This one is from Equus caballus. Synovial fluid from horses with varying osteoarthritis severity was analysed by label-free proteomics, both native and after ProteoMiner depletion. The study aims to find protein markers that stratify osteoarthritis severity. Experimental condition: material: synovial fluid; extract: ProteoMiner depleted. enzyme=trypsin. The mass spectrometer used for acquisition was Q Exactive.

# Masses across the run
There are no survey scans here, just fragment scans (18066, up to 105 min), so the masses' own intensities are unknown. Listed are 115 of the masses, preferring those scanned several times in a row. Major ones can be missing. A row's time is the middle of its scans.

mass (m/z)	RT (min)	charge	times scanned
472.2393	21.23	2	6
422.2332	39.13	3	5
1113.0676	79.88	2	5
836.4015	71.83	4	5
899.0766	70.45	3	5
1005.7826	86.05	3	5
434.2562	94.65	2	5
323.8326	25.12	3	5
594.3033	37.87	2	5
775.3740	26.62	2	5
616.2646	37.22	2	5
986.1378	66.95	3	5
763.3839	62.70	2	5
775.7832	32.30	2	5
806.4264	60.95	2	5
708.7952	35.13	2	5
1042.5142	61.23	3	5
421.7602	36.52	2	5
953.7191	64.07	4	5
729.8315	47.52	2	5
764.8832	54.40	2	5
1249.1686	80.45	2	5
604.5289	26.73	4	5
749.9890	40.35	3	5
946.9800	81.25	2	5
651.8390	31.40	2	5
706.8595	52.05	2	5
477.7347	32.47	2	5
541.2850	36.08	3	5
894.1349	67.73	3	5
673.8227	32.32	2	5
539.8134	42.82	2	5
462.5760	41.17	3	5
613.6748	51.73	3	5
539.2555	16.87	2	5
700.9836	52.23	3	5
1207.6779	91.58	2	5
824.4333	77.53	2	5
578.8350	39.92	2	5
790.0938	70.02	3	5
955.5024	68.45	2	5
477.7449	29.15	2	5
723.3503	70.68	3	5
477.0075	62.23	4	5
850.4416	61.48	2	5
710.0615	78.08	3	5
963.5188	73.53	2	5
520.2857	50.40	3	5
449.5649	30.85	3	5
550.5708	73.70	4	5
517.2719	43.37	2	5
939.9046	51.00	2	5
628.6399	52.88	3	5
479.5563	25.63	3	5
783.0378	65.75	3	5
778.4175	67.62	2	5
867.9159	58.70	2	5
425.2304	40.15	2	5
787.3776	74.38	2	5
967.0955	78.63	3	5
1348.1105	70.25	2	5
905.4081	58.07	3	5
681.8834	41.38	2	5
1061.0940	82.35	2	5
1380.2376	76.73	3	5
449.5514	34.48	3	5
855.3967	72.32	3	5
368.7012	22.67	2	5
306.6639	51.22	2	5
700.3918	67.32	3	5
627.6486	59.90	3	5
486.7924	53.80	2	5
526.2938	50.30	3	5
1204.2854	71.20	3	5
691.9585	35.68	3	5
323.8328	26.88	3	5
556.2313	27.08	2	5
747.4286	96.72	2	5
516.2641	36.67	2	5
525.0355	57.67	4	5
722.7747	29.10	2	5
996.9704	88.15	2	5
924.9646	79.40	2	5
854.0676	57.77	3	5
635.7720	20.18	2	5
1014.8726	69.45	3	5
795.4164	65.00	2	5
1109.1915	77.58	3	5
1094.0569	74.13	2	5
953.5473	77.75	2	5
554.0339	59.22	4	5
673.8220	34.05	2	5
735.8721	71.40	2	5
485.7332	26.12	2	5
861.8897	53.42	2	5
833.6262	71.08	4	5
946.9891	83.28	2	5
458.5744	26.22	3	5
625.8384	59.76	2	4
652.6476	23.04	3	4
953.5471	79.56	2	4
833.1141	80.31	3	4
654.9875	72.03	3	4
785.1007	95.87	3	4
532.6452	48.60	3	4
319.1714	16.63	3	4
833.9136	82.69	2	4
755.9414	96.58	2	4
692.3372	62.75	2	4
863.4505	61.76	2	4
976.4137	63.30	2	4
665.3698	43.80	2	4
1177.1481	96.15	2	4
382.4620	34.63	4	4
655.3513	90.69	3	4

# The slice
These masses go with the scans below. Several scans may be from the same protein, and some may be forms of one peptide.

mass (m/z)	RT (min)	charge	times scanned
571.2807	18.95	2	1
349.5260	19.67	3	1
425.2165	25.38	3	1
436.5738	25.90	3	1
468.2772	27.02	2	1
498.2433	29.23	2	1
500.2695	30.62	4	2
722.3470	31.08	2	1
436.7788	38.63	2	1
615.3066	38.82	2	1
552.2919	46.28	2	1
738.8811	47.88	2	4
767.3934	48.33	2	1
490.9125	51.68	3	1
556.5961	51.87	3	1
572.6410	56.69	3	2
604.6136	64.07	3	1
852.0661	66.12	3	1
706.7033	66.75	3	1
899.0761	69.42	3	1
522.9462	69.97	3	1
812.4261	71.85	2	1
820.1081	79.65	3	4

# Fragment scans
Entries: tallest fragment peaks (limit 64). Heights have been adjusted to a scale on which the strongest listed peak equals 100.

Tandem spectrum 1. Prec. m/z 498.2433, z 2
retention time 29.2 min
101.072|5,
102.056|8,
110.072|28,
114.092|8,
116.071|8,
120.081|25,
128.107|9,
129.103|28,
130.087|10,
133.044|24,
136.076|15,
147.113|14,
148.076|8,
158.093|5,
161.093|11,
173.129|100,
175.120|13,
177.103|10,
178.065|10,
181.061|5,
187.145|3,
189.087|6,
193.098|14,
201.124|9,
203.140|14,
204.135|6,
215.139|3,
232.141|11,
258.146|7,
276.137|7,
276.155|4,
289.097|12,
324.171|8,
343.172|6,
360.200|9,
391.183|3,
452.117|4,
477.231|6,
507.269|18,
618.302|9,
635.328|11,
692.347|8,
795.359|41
Labelled peaks: {"Q immonium": 101.072, "F immonium": 120.081, "C(cam) immonium": 133.044, "y1-NH3": 158.093, "a2": 173.129, "y1": 175.120, "b2": 201.124, "y2": 232.141, "int. QF": 276.137, "int. C[+57.0215]Q": 289.097, "y3-NH3": 343.172, "y3": 360.200, "y4": 507.269, "y5-NH3": 618.302, "y5": 635.328, "y6": 795.359}
Suggested sequence: SIC[+57.0215]QFQGR [99%]
Protein: Protein kinase C-binding protein NELL2 (NELL2, A0A3Q2I2D6)

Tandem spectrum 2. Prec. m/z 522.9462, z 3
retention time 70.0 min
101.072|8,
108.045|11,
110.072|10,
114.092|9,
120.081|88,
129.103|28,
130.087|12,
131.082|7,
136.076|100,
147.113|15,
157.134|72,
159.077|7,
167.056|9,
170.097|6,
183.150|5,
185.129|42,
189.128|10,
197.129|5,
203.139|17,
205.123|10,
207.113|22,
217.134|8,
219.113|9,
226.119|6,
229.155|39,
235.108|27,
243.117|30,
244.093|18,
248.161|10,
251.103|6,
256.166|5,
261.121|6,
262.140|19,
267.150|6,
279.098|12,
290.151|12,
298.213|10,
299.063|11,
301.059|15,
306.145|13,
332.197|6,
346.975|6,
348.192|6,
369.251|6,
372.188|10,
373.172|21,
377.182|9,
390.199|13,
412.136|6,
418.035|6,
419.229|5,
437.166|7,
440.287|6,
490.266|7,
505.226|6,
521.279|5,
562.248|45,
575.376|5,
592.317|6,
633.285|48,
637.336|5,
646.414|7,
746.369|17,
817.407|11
Labelled peaks: {"Q immonium": 101.072, "F immonium": 120.081, "y1-H2O": 129.103, "y1-NH3": 130.087, "Y immonium": 136.076, "y1": 147.113, "a2": 157.134, "b2": 185.129, "int. AY-CO": 207.113, "int. AF": 219.113, "int. AY": 235.108, "int. DQ": 244.093, "int. ALA": 256.166, "y2": 262.140, "int. AFA": 290.151, "b3": 298.213, "int. AYA": 306.145, "int. FAL": 332.197, "int. LAY": 348.192, "b4": 369.251, "y3-H2O": 372.188, "y3-NH3": 373.172, "y3": 390.199, "int. LAYA": 419.229, "y4": 505.226, "y5": 562.248, "y6": 633.285, "y7": 746.369, "y8": 817.407}
Suggested sequence: ALLAYAFALAGDQDK [99%]
Protein: Alpha-2-macroglobulin (A2M, F6QAD8)

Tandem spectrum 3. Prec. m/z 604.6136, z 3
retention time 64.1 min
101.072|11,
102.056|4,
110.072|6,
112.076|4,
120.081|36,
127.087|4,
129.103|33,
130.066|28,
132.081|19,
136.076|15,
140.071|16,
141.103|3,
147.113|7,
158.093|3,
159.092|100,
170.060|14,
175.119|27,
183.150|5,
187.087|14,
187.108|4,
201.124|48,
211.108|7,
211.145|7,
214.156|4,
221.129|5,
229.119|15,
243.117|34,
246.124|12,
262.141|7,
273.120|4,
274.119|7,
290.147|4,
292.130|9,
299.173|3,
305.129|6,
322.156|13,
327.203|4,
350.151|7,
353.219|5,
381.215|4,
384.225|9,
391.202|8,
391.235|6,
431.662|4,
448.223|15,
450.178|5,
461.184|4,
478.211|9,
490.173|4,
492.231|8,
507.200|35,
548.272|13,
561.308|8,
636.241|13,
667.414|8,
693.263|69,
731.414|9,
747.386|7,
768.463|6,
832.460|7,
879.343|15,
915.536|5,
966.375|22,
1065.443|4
Labelled peaks: {"Q immonium": 101.072, "E immonium": 102.056, "Y immonium": 136.076, "y1-NH3": 158.093, "W immonium": 159.092, "y1": 175.119, "int. VS": 187.108, "int. SW-CO": 246.124, "y2-NH3": 273.120, "int. SW": 274.119, "y2": 290.147, "int. YQ": 292.130, "int. QIG": 299.173, "a2": 322.156, "b2": 350.151, "y7-NH3^2": 431.662, "y3": 450.178, "b3-NH3": 461.184, "b3": 478.211, "y4-NH3": 490.173, "y4": 507.200, "y5": 636.241, "y6": 693.263, "b6": 747.386, "y7": 879.343, "y8": 966.375, "y9": 1065.443}
Suggested sequence: WYQIGVVSWGEGC[+57.0215]DR [99%]
Protein: Prothrombin (F2, F7BFJ1)
Likely interfering peptide: DIFTGLIGPM[+15.9949]K, 2+, precursor 604.33. Ions: y1 147.113, b2 229.119, y3 391.202, y4 448.223, y5 561.308, y7 731.414, y8 832.460

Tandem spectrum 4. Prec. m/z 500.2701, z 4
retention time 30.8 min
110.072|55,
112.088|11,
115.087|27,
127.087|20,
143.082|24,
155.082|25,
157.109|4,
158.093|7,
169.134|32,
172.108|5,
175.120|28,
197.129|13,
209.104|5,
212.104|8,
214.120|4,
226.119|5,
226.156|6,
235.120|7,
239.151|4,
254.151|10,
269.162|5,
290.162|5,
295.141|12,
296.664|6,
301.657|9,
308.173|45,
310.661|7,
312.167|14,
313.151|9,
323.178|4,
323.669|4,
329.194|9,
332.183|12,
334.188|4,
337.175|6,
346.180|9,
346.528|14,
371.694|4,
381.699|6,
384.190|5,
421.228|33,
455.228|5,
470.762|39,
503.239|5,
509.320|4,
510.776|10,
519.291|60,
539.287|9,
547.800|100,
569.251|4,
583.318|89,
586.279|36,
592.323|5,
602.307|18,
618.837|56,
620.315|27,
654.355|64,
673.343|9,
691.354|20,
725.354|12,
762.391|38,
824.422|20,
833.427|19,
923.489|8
Labelled peaks: {"H immonium": 110.072, "R-NH3 immonium": 112.088, "int. AA-CO": 115.087, "int. GP-CO": 127.087, "int. AA": 143.082, "int. GP": 155.082, "y1-H2O": 157.109, "y1-NH3": 158.093, "int. PV-CO": 169.134, "y1": 175.120, "int. PV": 197.129, "int. AH": 209.104, "int. PN": 212.104, "int. AAA": 214.120, "int. AGP": 226.119, "int. HP": 235.120, "int. GPV": 254.151, "b3-H2O": 290.162, "int. PNT-H2O": 295.141, "b6-H2O^2": 301.657, "b3": 308.173, "b6^2": 310.661, "y3-NH3": 312.167, "int. PNT": 313.151, "y3": 329.194, "b7-H2O^2": 337.175, "b7^2": 346.180, "y9^3": 346.528, "y6^2": 371.694, "b8^2": 381.699, "int. PNTA": 384.190, "y7^2": 421.228, "int. PNTAA": 455.228, "y8^2": 470.762, "y9-NH3^2": 510.776, "y9^2": 519.291, "y10-NH3^2": 539.287, "y10^2": 547.800, "y5-NH3": 569.251, "y11^2": 583.318, "y5": 586.279, "a6": 592.323, "b6-H2O": 602.307, "y12^2": 618.837, "b6": 620.315, "y13^2": 654.355, "b7-H2O": 673.343, "b7": 691.354, "y6-NH3": 725.354, "b8": 762.391, "y7-NH3": 824.422, "b9": 833.427, "y8-NH3": 923.489}
Suggested sequence: VAHPNTAAAAGPVVRPC[+57.0215]PGR [99%]
Protein: Alpha-2-HS-glycoprotein (AHSG, A0A5F5Q0V8)

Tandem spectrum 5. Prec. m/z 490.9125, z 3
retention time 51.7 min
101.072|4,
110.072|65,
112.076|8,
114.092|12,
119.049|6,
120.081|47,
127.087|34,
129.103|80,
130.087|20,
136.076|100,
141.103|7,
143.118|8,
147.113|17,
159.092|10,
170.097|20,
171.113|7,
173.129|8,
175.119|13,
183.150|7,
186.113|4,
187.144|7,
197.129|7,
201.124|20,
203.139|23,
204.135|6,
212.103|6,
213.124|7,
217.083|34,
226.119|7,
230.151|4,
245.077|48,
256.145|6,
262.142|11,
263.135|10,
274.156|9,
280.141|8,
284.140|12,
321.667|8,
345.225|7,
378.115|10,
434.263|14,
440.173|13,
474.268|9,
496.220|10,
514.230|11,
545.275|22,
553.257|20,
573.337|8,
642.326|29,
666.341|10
Labelled peaks: {"H immonium": 110.072, "y1-H2O": 129.103, "y1-NH3": 130.087, "Y immonium": 136.076, "y1": 147.113, "W immonium": 159.092, "y2": 262.142, "b3": 280.141, "y5^2": 321.667, "b4": 440.173, "int. PPWD": 496.220, "y4": 545.275, "b5": 553.257, "y5": 642.326, "b6": 666.341}
Suggested sequence: AAHC[+57.0215]LLYPPWDK [99%]
Protein: Prothrombin (F2, F7BFJ1)

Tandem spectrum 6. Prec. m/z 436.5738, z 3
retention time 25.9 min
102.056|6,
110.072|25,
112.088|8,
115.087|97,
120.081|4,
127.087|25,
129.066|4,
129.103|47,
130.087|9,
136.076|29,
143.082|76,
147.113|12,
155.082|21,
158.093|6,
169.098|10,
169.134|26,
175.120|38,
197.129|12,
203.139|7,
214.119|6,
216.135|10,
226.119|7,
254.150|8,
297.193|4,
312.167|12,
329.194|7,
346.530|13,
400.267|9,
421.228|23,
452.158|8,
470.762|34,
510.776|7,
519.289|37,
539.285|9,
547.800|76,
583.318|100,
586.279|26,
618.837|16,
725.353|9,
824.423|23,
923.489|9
Relative to scan 4, this peptide measures about 690.35 Da lighter. Recurring here: that scan's y3, y5, y7^2, y8^2, y9^2, y10^2, y11^2 and y12^2.
Labelled peaks: {"R-NH3 immonium": 112.088, "a2": 115.087, "int. GP-CO": 127.087, "int. AG": 129.066, "b2": 143.082, "int. GP": 155.082, "y1-NH3": 158.093, "int. PV-CO": 169.134, "y1": 175.120, "int. PV": 197.129, "b3": 214.119, "int. AGP": 226.119, "int. GPV": 254.150, "y3-NH3": 312.167, "y3": 329.194, "y7^2": 421.228, "y8^2": 470.762, "y9-NH3^2": 510.776, "y9^2": 519.289, "y10-NH3^2": 539.285, "y10^2": 547.800, "y11^2": 583.318, "y5": 586.279, "y12^2": 618.837, "y6-NH3": 725.353, "y7-NH3": 824.423, "y8-NH3": 923.489}
Suggested sequence: AAAGPVVRPC[+57.0215]PGR [99%]
Protein: Alpha-2-HS-glycoprotein (AHSG, A0A5F5Q0V8)

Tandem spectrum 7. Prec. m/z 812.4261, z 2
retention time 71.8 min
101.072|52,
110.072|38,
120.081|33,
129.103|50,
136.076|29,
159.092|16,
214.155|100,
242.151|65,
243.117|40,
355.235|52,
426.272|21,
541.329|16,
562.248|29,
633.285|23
Labelled peaks: {"a1": 101.072, "F immonium": 120.081, "y1-H2O": 129.103, "Y immonium": 136.076, "a2": 214.155, "b2": 242.151, "b3": 355.235, "b4": 426.272, "y5": 562.248, "y6": 633.285}
Suggested sequence: [+57.0215]-ALLAYAFALAGDQDK [40%]
Protein: Alpha-2-macroglobulin (A2M, F6QAD8), if the peptide is right

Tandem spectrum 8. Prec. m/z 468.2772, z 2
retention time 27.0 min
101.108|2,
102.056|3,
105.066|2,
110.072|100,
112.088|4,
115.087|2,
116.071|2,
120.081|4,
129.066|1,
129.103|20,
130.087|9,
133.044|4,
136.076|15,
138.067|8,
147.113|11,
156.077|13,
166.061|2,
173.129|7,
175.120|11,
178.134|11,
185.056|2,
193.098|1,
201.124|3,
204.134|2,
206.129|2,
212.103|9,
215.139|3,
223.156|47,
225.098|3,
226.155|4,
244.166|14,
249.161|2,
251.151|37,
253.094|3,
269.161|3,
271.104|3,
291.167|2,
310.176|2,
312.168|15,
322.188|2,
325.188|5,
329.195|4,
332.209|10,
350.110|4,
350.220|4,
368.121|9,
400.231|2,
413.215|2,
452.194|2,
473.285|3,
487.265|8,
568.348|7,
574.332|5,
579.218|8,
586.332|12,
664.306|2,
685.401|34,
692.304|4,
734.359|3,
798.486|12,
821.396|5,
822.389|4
Labelled peaks: {"H immonium": 110.072, "R-NH3 immonium": 112.088, "y1": 175.120, "a2": 223.156, "b2": 251.151, "y3-NH3": 312.168, "y3": 329.195, "b3-H2O": 332.209, "b3": 350.220, "y4": 400.231, "y5": 487.265, "y6": 586.332, "y7": 685.401, "y8": 798.486}
Suggested sequence: HLVVSAPGR [99%]
Protein: Corticosteroid-binding globulin (SERPINA6, F7DRS2)
Likely interfering peptide: DDHPNLPK, 2+, precursor 468.24. Ions: y1 147.113, y2 244.166, b3 368.121, y5 568.348, b5 579.218, b6 692.304

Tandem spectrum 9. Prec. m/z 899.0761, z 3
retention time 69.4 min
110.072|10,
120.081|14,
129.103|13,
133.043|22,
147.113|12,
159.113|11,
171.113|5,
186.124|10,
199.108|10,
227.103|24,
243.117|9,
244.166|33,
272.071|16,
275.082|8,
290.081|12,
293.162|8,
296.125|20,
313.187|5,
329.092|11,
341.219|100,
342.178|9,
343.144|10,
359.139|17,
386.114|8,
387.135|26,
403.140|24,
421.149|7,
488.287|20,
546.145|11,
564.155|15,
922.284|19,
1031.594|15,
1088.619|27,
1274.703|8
Labelled peaks: {"F immonium": 120.081, "y1-H2O": 129.103, "C(cam) immonium": 133.043, "y1": 147.113, "y3^2": 171.113, "int. PT": 199.108, "int. PE": 227.103, "y2": 244.166, "b2-H2O": 272.071, "int. C[+57.0215]GG": 275.082, "b2": 290.081, "b3-H2O": 329.092, "y3": 341.219, "int. C[+57.0215]PT": 359.139, "b4-H2O": 386.114, "int. C[+57.0215]PE": 387.135, "y4": 488.287, "b5-H2O": 546.145, "b5": 564.155, "b8": 922.284, "y9": 1031.594, "y10": 1088.619}
Suggested sequence: EC[+57.0215]GGC[+57.0215]PTC[+57.0215]PEC[+57.0215]LSVGPSVFIFPPK [90%]
Protein: Ig-like domain-containing protein (H9GZT5)

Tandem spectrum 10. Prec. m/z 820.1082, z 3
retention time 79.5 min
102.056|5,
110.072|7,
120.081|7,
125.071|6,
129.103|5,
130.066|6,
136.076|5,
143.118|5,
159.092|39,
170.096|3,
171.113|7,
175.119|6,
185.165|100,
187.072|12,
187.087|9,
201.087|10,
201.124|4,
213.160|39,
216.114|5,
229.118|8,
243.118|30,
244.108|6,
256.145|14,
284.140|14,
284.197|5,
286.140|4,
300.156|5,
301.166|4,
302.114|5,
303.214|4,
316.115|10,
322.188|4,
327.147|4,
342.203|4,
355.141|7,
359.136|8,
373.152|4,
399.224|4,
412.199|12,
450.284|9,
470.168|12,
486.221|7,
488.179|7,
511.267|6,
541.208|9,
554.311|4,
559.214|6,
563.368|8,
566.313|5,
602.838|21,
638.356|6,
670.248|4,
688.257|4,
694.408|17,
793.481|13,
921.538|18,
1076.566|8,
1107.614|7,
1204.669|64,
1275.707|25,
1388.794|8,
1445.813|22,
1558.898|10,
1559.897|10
Labelled peaks: {"E immonium": 102.056, "F immonium": 120.081, "y1-H2O": 129.103, "int. LG-CO": 143.118, "W immonium": 159.092, "int. LG": 171.113, "a2": 185.165, "int. EG": 187.072, "int. AE": 201.087, "int. VE-CO": 201.124, "b2": 213.160, "int. GW-CO": 216.114, "int. VE": 229.118, "int. GW": 244.108, "int. PW-CO": 256.145, "int. PW": 284.140, "int. LGL": 284.197, "int. VEG": 286.140, "int. ELG": 300.156, "int. WD": 302.114, "y2": 303.214, "int. DAE": 316.115, "b3": 342.203, "int. EGW-H2O": 355.141, "int. GWD": 359.136, "int. EGW": 373.152, "b4": 399.224, "int. PWQ": 412.199, "y3": 450.284, "int. EGWD": 488.179, "int. PWQV": 511.267, "y8^2": 554.311, "y4": 563.368, "y9^2": 602.838, "y10^2": 638.356, "y5": 694.408, "y6": 793.481, "y7": 921.538, "y8": 1107.614, "y9": 1204.669, "y10": 1275.707, "y11": 1388.794, "y12": 1445.813, "y13": 1558.898, "y13 13C": 1559.897}
Suggested sequence: IVEGWDAELGLAPWQVMIFRK [99%]
Protein: Prothrombin (F2, F7BFJ1)

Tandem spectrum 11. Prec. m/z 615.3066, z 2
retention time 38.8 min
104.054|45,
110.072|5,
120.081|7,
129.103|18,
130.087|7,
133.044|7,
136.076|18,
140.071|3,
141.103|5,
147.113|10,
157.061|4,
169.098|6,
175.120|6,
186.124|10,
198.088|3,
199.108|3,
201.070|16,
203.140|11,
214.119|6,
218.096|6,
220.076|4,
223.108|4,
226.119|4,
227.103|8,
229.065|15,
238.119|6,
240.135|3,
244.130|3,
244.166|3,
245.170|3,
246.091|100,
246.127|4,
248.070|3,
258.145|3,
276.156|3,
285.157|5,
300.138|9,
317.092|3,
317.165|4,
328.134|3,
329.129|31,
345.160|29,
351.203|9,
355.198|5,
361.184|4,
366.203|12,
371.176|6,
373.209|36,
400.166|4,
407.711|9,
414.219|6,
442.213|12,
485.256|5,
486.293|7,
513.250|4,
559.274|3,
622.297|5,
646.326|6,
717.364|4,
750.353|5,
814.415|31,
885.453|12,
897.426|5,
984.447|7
Labelled peaks: {"M immonium": 104.054, "y1-H2O": 129.103, "y1-NH3": 130.087, "C(cam) immonium": 133.044, "int. AP-CO": 141.103, "y1": 147.113, "int. AP": 169.098, "int. NV-CO": 186.124, "int. PE-CO": 199.108, "int. NV": 214.119, "a2": 218.096, "int. PE": 227.103, "b2-NH3": 229.065, "int. APA": 240.135, "b2": 246.091, "y2-H2O": 258.145, "y2": 276.156, "int. NVA": 285.157, "a3": 317.165, "b3-NH3": 328.134, "int. PAC[+57.0215]": 329.129, "b3": 345.160, "y3-H2O": 355.198, "int. C[+57.0215]LP": 371.176, "y3": 373.209, "int. APAC[+57.0215]": 400.166, "y7^2": 407.711, "int. PAC[+57.0215]L": 442.213, "a5": 485.256, "y4": 486.293, "b5": 513.250, "y5": 646.326, "y6": 717.364, "y7": 814.415, "y8": 885.453}
Suggested sequence: MNVAPAC[+57.0215]LPEK [99%]
Protein: Coagulation factor X (F10, F6TDH5)

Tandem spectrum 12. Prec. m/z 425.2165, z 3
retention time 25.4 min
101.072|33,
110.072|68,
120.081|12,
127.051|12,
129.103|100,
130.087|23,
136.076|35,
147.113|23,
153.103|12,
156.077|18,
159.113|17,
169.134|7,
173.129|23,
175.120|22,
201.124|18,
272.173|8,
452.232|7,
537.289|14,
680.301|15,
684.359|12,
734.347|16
Labelled peaks: nothing assigned
Suggested sequence: unassigned

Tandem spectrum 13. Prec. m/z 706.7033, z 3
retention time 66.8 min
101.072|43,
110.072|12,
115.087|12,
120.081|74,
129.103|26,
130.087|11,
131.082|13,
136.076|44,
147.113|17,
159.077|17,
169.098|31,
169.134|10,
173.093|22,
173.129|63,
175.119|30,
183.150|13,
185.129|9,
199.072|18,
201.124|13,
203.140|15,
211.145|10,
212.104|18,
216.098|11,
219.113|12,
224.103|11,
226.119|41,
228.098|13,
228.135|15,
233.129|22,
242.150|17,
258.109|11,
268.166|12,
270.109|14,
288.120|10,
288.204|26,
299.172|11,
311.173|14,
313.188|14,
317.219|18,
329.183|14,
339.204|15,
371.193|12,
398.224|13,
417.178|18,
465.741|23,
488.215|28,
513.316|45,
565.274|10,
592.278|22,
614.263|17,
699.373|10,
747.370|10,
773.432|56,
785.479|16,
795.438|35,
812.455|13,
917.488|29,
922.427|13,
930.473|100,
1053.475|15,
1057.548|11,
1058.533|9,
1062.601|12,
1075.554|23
Labelled peaks: {"Q immonium": 101.072, "F immonium": 120.081, "y1-H2O": 129.103, "y1-NH3": 130.087, "y1": 147.113, "b2-H2O": 199.072, "b3-H2O": 270.109, "b3": 288.120, "int. VQT-H2O": 311.173, "int. ALQ": 313.188, "y3": 317.219, "int. VQT": 329.183, "int. IPQ": 339.204, "b4-H2O": 417.178, "y8^2": 465.741, "b5-H2O": 488.215, "y5": 592.278, "int. PQIC[+57.0215]D": 614.263, "b7": 747.370, "y8": 930.473, "b10": 1075.554}
Suggested sequence: ESAFALQVQTIPQIC[+57.0215]DGLK [90%]
Protein: Alpha-2-macroglobulin (A2M, F6QAD8)

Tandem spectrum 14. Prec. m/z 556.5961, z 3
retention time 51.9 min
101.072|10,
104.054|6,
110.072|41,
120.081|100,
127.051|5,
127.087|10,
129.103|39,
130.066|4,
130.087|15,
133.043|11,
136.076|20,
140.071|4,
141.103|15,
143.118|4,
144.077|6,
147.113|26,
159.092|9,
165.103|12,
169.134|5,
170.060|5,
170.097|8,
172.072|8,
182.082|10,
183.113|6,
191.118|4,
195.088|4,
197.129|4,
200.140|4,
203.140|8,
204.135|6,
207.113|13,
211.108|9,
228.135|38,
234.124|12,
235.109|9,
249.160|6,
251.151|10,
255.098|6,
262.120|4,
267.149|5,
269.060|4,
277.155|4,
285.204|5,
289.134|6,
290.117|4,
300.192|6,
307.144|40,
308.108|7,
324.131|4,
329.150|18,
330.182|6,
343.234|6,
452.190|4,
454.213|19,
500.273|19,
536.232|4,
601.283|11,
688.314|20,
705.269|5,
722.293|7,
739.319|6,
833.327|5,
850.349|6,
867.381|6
Labelled peaks: {"Q immonium": 101.072, "M immonium": 104.054, "H immonium": 110.072, "F immonium": 120.081, "y1-H2O": 129.103, "y1-NH3": 130.087, "C(cam) immonium": 133.043, "a2": 144.077, "y1": 147.113, "b2": 172.072, "int. HG": 195.088, "int. SF-CO": 207.113, "int. SF": 235.109, "int. LH": 251.151, "y2-H2O": 289.134, "y2-NH3": 290.117, "y2": 307.144, "int. FC[+57.0215]": 308.108, "int. HGE": 324.131, "int. HGEQ": 452.190, "y3": 454.213, "b5-NH3": 536.232, "y4": 601.283, "y5": 688.314, "b7-NH3": 722.293, "b7": 739.319, "b8-NH3": 850.349, "b8": 867.381}
Suggested sequence: NGMLHGEQISFFC[+57.0215]K [99%]
Protein: Beta-2-glycoprotein 1 (APOH, F6Z041)

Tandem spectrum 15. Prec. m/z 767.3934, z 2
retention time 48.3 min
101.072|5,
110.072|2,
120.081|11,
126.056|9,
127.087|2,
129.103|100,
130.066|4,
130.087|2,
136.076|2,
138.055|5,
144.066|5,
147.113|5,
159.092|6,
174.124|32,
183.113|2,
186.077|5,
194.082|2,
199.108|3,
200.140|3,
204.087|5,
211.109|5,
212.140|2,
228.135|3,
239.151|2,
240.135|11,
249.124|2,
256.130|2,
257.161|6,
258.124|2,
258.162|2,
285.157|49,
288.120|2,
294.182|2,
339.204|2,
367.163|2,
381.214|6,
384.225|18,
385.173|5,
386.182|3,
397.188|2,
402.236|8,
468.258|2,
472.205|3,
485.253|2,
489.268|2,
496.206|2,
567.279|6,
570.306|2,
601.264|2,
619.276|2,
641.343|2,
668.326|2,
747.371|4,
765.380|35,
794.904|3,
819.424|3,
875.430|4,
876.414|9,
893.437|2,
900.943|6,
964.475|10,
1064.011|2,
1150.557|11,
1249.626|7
Labelled peaks: {"Q immonium": 101.072, "F immonium": 120.081, "a1": 129.103, "y1-NH3": 130.087, "y1": 147.113, "W immonium": 159.092, "int. PT": 199.108, "int. QV-CO": 200.140, "int. QV": 228.135, "int. PTG": 256.130, "a2": 257.161, "int. WA": 258.124, "b2": 285.157, "int. TGE": 288.120, "y2": 294.182, "y3": 381.214, "b3": 384.225, "int. PTGE": 385.173, "int. WAQ": 386.182, "int. PTGES": 472.205, "int. QVWA": 485.253, "y5": 567.279, "b4": 570.306, "int. PTGESF": 619.276, "b5": 641.343, "y6": 668.326, "y7-H2O": 747.371, "y7": 765.380, "y8-H2O": 875.430, "y8-NH3": 876.414, "y8": 893.437, "y9": 964.475, "y10": 1150.557, "y11": 1249.626}
Suggested sequence: [+57.0215]-VQVWAQPTGESFK [75%]
Protein: Alpha-2-HS-glycoprotein (AHSG, A0A5F5Q0V8), if the peptide is right

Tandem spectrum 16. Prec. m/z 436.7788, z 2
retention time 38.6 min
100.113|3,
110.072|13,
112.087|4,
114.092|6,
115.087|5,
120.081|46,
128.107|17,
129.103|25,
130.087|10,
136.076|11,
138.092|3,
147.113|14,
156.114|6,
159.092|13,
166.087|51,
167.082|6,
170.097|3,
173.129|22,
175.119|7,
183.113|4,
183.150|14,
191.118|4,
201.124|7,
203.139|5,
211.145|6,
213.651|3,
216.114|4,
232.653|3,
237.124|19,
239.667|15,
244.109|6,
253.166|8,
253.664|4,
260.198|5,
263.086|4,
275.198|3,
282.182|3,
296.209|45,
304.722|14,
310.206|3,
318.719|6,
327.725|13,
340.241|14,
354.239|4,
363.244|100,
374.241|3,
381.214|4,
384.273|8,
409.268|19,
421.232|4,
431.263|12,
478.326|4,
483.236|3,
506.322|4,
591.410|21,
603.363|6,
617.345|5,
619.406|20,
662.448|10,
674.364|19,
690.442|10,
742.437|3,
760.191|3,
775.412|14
Labelled peaks: {"R-NH3 immonium": 112.087, "F immonium": 120.081, "y1": 166.087, "y2": 237.124, "b2-NH3": 253.166, "b4-NH3^2": 253.664, "int. PIA": 282.182, "b5-NH3^2": 310.206, "b5^2": 318.719, "b6^2": 354.239, "b3-NH3": 409.268, "b4-NH3": 506.322, "y5": 603.363, "b5-NH3": 619.406, "b6-NH3": 690.442, "y6-NH3": 742.437}
Suggested sequence: LRRPIAF [85%]
Protein: Prothrombin (F2, F7BFJ1)

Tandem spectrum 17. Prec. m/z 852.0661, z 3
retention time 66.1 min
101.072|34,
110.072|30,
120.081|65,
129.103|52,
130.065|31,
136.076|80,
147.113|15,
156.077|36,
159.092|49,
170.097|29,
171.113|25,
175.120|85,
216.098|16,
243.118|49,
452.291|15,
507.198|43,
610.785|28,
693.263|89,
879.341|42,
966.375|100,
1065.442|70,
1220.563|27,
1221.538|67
Relative to scan 3, the neutral mass is about 742.36 Da heavier. Shared peaks include that scan's y1, y4, y6, y7, y8 and y9. Shifted by that mass: that scan's b3 to 1220.563 (b9 here).
Labelled peaks: {"Q immonium": 101.072, "F immonium": 120.081, "Y immonium": 136.076, "W immonium": 159.092, "int. IG": 171.113, "y1": 175.120, "y4": 507.198, "b9^2": 610.785, "y6": 693.263, "y7": 879.341, "y8": 966.375, "y9": 1065.442, "b9": 1220.563, "y11": 1221.538}
Suggested sequence: NPFNNRWYQIGVVSWGEGC[+57.0215]DR [90%]
Protein: Prothrombin (F2, F7BFJ1)

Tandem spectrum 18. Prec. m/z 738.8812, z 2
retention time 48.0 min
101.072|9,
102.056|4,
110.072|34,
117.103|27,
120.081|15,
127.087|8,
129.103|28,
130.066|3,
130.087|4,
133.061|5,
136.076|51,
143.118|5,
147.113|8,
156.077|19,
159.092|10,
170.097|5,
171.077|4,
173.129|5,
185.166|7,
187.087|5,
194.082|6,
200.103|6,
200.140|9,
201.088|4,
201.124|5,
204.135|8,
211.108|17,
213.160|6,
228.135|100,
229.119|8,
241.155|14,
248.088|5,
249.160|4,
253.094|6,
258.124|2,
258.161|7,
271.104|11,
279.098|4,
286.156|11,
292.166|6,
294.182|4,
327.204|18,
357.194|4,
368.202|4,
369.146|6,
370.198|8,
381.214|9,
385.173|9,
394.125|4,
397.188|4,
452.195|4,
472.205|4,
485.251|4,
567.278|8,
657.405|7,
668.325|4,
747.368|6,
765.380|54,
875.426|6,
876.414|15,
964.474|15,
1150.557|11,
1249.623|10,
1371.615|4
Labelled peaks: {"Q immonium": 101.072, "E immonium": 102.056, "F immonium": 120.081, "y1-H2O": 129.103, "y1-NH3": 130.087, "y1": 147.113, "W immonium": 159.092, "int. AQ": 200.103, "a2": 200.140, "b2-NH3": 211.108, "b2": 228.135, "int. WA": 258.124, "int. VW-CO": 258.161, "int. VW": 286.156, "y2": 294.182, "b3": 327.204, "int. VWA": 357.194, "y3": 381.214, "int. PTGE": 385.173, "int. PTGES": 472.205, "int. QVWA": 485.251, "y5": 567.278, "y6": 668.325, "y7-H2O": 747.368, "y7": 765.380, "y8-H2O": 875.426, "y8-NH3": 876.414, "y9": 964.474, "y10": 1150.557, "y11": 1249.623}
Suggested sequence: VQVWAQPTGESFK [99%]
Protein: Alpha-2-HS-glycoprotein (AHSG, A0A5F5Q0V8)

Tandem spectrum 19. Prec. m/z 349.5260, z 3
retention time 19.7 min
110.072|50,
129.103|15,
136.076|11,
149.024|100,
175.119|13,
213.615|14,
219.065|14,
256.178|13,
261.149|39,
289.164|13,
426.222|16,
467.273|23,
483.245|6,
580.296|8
Labelled peaks: {"H immonium": 110.072, "y1": 175.119, "y4^2": 213.615, "b2": 256.178, "y3": 289.164, "y4": 426.222, "b4": 467.273, "y5": 483.245, "y6": 580.296}
Suggested sequence: RVPNPGHGGR [99%]
Protein: Carboxypeptidase N catalytic chain (CPN1, F6WZA8)

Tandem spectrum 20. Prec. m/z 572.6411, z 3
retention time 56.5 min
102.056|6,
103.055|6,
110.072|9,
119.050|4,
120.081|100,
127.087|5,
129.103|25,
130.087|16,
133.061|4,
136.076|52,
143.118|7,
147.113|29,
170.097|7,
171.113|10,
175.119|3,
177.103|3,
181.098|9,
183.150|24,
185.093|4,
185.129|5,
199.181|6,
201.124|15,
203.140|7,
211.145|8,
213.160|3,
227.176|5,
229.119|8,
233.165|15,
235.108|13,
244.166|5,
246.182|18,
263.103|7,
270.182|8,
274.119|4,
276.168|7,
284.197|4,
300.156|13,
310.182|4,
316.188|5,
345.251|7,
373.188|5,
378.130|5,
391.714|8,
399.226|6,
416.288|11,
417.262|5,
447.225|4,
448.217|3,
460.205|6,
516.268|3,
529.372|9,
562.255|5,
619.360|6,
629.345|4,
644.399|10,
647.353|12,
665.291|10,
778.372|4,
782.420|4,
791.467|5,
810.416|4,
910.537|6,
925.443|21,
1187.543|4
Labelled peaks: {"E immonium": 102.056, "F immonium": 120.081, "y1-H2O": 129.103, "y1-NH3": 130.087, "Y immonium": 136.076, "int. AV-CO": 143.118, "y1": 147.113, "int. AV": 171.113, "int. IA": 185.129, "int. DI-CO": 201.124, "int. DI": 229.119, "a2": 233.165, "int. DF-CO": 235.108, "y2": 246.182, "int. DF": 263.103, "int. AVV": 270.182, "int. IAV": 284.197, "int. DIA": 300.156, "y3": 345.251, "int. DFD": 378.130, "int. DIAV": 399.226, "y4": 416.288, "b3": 417.262, "int. FDIA": 447.225, "y5": 529.372, "a5": 619.360, "b5-H2O": 629.345, "y6": 644.399, "b5": 647.353, "a6": 782.420, "y7": 791.467, "b6": 810.416, "b7": 925.443, "b9": 1187.543}
Suggested sequence: FIRETYDFDIAVVK [99%]
Protein: Coagulation factor X (F10, F6TDH5)

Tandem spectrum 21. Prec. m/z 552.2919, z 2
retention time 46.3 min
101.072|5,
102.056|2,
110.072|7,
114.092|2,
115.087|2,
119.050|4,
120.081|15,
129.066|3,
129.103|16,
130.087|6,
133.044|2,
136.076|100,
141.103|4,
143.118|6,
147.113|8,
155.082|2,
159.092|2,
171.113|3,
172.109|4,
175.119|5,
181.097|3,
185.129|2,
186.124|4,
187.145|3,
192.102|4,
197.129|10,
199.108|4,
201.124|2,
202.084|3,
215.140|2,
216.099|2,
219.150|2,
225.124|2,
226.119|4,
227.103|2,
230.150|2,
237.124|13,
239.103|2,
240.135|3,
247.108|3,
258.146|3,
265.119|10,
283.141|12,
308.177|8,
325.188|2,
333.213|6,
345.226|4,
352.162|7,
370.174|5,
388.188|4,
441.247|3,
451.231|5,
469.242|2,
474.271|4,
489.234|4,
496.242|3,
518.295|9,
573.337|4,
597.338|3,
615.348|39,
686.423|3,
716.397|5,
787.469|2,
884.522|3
Labelled peaks: {"Q immonium": 101.072, "y1-H2O": 129.103, "y1-NH3": 130.087, "Y immonium": 136.076, "y1": 147.113, "int. PG": 155.082, "int. TP-CO": 171.113, "int. TP-H2O": 181.097, "a2": 197.129, "int. TP": 199.108, "int. QS": 216.099, "b2": 225.124, "int. YT-CO": 237.124, "int. YT-H2O": 247.108, "int. YT": 265.119, "int. PGQ": 283.141, "y6^2": 308.177, "y3": 333.213, "b3-H2O": 370.174, "b3": 388.188, "int. PGQSV": 469.242, "b4": 489.234, "y5": 518.295, "y6-H2O": 597.338, "y6": 615.348, "y7": 716.397}
Suggested sequence: [-17.0265]-QIYTPGQSVK [99%]
Protein: Alpha-2-macroglobulin (A2M, F6QAD8)

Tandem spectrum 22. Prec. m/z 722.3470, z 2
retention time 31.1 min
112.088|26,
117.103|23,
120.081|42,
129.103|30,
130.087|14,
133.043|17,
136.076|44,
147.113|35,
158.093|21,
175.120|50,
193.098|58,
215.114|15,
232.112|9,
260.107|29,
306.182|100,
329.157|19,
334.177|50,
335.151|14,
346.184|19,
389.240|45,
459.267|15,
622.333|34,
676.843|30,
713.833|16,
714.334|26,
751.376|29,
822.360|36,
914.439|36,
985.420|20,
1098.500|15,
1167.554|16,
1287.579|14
Labelled peaks: {"R-NH3 immonium": 112.088, "C(cam) immonium": 133.043, "Y immonium": 136.076, "y1-NH3": 158.093, "y1": 175.120, "y2-NH3": 215.114, "a2": 232.112, "b2": 260.107, "y3-NH3": 329.157, "y3": 346.184, "y4": 459.267, "y5": 622.333, "precursor-NH3^2": 713.833, "precursor-NH3^2 13C": 714.334, "y6": 751.376, "b6": 822.360, "y7": 914.439, "b7": 985.420, "b8": 1098.500, "y9-NH3": 1167.554}
Suggested sequence: VC[+57.0215]NRYEYLNGR [99%]
Protein: Plasminogen (PLG, A0A9L0SQ87)

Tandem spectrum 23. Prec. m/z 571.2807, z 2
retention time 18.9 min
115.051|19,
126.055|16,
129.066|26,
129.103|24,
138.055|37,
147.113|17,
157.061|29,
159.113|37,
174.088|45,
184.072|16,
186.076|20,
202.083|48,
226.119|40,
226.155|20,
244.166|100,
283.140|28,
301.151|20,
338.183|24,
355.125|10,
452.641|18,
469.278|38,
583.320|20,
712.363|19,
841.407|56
Labelled peaks: {"y1-H2O": 129.103, "y1": 147.113, "a2": 174.088, "b2-H2O": 184.072, "b2": 202.083, "int. PQ": 226.119, "y2-H2O": 226.155, "y2": 244.166, "b3-H2O": 283.140, "b3": 301.151, "y4": 469.278, "y5": 583.320, "y6": 712.363, "y7": 841.407}
Suggested sequence: NSVEENPQPK [99%]
Protein: Complement C1r subcomponent (C1R, F6Z5L1)

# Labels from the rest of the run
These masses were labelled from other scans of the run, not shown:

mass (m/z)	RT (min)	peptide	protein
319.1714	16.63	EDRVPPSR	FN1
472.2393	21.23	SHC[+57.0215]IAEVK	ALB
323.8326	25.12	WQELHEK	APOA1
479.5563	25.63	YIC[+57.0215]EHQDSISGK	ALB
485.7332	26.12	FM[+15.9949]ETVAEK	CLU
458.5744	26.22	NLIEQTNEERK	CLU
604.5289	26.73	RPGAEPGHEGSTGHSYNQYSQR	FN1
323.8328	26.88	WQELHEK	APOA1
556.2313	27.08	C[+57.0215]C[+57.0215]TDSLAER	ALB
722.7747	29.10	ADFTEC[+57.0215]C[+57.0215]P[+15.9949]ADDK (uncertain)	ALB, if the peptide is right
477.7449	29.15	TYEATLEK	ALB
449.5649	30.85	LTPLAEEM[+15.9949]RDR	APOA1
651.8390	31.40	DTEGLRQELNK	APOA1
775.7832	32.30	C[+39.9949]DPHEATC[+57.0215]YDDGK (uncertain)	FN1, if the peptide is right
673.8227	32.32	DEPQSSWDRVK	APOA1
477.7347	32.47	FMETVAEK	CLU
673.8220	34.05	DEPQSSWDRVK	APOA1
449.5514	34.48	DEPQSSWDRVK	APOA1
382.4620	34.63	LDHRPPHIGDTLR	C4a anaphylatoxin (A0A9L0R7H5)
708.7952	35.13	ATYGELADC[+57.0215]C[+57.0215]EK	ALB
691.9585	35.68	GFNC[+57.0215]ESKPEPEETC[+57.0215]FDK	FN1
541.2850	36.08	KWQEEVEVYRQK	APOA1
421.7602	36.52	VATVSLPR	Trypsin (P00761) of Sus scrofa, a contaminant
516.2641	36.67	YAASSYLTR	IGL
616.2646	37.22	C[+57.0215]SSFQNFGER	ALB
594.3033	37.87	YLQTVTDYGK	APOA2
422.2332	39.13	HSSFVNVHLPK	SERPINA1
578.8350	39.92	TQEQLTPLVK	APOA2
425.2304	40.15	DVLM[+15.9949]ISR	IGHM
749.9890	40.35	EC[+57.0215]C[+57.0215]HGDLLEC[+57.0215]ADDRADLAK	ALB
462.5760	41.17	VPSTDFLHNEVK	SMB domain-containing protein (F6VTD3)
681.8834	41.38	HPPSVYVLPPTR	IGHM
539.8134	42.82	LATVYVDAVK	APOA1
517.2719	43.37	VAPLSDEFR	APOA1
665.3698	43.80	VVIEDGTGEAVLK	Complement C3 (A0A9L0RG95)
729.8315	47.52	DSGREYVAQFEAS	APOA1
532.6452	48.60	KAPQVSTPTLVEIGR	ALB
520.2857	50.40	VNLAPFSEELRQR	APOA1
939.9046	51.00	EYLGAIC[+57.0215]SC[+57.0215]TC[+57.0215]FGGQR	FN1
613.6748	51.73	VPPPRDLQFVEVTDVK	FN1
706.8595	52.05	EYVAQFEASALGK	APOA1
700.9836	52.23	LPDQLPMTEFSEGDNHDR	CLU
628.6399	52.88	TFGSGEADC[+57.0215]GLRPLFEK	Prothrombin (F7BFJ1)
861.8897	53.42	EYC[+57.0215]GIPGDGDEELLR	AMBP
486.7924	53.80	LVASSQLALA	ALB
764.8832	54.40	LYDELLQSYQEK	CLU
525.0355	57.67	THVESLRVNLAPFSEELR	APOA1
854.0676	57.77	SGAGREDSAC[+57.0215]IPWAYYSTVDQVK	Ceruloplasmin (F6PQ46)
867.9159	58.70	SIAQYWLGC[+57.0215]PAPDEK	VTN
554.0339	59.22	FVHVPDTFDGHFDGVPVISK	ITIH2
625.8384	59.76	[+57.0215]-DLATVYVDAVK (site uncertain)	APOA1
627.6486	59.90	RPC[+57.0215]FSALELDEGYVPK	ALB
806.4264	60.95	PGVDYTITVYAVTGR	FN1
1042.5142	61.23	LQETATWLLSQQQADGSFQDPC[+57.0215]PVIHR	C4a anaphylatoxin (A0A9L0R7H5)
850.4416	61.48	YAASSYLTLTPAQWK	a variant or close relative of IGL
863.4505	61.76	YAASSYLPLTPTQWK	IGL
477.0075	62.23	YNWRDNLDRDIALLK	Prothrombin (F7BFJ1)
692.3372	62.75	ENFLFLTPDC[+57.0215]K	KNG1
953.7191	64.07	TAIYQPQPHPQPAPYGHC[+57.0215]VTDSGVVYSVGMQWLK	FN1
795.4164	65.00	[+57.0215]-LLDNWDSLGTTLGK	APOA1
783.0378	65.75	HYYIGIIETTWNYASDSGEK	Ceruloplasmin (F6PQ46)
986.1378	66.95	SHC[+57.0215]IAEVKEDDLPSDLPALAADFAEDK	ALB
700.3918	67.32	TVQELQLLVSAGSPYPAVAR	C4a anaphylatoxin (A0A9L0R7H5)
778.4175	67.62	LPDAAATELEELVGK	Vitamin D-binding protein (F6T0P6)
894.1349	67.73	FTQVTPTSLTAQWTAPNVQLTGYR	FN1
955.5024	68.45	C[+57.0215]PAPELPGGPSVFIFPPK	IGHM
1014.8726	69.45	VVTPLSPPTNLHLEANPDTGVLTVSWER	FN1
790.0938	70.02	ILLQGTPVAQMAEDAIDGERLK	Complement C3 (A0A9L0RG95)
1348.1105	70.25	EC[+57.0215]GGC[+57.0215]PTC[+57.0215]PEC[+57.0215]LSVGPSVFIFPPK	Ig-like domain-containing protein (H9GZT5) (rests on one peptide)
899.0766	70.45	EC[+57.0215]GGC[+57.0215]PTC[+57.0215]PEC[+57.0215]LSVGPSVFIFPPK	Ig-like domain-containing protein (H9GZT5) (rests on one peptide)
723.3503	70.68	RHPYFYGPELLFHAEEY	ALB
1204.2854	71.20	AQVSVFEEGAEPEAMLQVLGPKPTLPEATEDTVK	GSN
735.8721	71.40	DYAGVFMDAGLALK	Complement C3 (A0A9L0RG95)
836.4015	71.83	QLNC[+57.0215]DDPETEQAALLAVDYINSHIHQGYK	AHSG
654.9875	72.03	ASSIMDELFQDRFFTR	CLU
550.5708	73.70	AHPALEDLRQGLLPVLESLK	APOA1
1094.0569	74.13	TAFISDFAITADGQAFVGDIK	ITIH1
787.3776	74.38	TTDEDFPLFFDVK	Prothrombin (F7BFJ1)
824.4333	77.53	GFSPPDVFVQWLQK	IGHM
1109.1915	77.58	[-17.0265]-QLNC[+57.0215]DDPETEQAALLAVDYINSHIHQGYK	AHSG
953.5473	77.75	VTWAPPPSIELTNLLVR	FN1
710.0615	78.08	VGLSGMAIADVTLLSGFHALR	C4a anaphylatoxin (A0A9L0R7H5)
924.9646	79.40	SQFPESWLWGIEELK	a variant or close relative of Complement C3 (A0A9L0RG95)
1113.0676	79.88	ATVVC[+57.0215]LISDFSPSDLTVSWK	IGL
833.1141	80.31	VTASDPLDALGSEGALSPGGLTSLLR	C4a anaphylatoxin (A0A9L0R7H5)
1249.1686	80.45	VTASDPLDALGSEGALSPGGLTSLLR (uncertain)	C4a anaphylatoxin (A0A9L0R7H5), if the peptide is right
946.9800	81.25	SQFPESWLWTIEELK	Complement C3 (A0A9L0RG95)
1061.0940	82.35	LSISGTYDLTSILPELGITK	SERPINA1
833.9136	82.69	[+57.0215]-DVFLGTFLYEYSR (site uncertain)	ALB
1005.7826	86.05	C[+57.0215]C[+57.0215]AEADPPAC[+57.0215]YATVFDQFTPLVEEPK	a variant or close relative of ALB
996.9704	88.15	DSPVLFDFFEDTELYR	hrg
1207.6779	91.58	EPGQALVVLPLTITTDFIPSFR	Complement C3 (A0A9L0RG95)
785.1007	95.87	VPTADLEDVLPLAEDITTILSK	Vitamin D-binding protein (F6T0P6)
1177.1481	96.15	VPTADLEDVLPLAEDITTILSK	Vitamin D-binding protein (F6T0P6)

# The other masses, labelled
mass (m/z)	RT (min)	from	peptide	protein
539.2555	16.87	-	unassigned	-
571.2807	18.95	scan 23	NSVEENPQPK	C1R
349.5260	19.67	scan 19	RVPNPGHGGR	CPN1
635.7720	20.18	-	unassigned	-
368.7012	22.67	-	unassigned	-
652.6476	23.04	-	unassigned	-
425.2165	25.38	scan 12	unassigned	-
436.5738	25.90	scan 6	AAAGPVVRPC[+57.0215]PGR	AHSG
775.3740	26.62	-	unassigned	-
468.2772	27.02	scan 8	HLVVSAPGR	SERPINA6
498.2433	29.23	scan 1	SIC[+57.0215]QFQGR	NELL2
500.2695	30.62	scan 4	VAHPNTAAAAGPVVRPC[+57.0215]PGR	AHSG
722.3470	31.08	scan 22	VC[+57.0215]NRYEYLNGR	PLG
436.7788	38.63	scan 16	LRRPIAF	Prothrombin (F7BFJ1)
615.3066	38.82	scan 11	MNVAPAC[+57.0215]LPEK	F10
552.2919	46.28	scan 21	[-17.0265]-QIYTPGQSVK	A2M
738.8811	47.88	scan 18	VQVWAQPTGESFK	AHSG
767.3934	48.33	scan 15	[+57.0215]-VQVWAQPTGESFK (uncertain)	AHSG, if the peptide is right
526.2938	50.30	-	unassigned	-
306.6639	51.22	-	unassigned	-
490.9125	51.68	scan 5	AAHC[+57.0215]LLYPPWDK	Prothrombin (F7BFJ1)
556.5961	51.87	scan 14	NGMLHGEQISFFC[+57.0215]K	APOH
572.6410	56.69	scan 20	FIRETYDFDIAVVK	F10
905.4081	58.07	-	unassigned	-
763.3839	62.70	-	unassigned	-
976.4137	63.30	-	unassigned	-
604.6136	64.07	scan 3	WYQIGVVSWGEGC[+57.0215]DR	Prothrombin (F7BFJ1)
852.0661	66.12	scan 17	NPFNNRWYQIGVVSWGEGC[+57.0215]DR	Prothrombin (F7BFJ1)
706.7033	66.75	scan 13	ESAFALQVQTIPQIC[+57.0215]DGLK	A2M
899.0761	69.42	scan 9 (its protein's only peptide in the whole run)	EC[+57.0215]GGC[+57.0215]PTC[+57.0215]PEC[+57.0215]LSVGPSVFIFPPK	Ig-like domain-containing protein (H9GZT5) (rests on one peptide)
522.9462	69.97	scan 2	ALLAYAFALAGDQDK	A2M
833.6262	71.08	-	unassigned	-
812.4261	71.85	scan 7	[+57.0215]-ALLAYAFALAGDQDK (only a guess)	A2M, if the peptide is right
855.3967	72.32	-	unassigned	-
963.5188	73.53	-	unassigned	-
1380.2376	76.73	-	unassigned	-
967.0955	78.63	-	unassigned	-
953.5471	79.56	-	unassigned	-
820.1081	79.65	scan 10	IVEGWDAELGLAPWQVMIFRK	Prothrombin (F7BFJ1)
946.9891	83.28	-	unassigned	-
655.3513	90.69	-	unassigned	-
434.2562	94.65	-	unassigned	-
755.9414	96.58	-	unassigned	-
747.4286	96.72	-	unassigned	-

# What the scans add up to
- Scans 2, 13 and 21: 3 peptides of Alpha-2-macroglobulin (A2M, F6QAD8). These scans cover residues 136-145, 1143-1157 and 1333-1351 of its 1467 residues. Scan 7 may belong here too.
- Scans 3, 5, 10, 16 and 17: 5 peptides of Prothrombin (F2, F7BFJ1). These scans cover residues 364-384, 404-415, 468-474 and 576-596 of its 622 residues.
- Scans 4, 6 and 18: 3 peptides of Alpha-2-HS-glycoprotein (AHSG, A0A5F5Q0V8). These scans cover residues 66-78 and 338-357 of its 363 residues. Scan 15 may belong here too.
- Scans 11 and 20: 2 peptides of Coagulation factor X (F10, F6TDH5). These scans cover residues 315-328 and 337-347 of its 485 residues.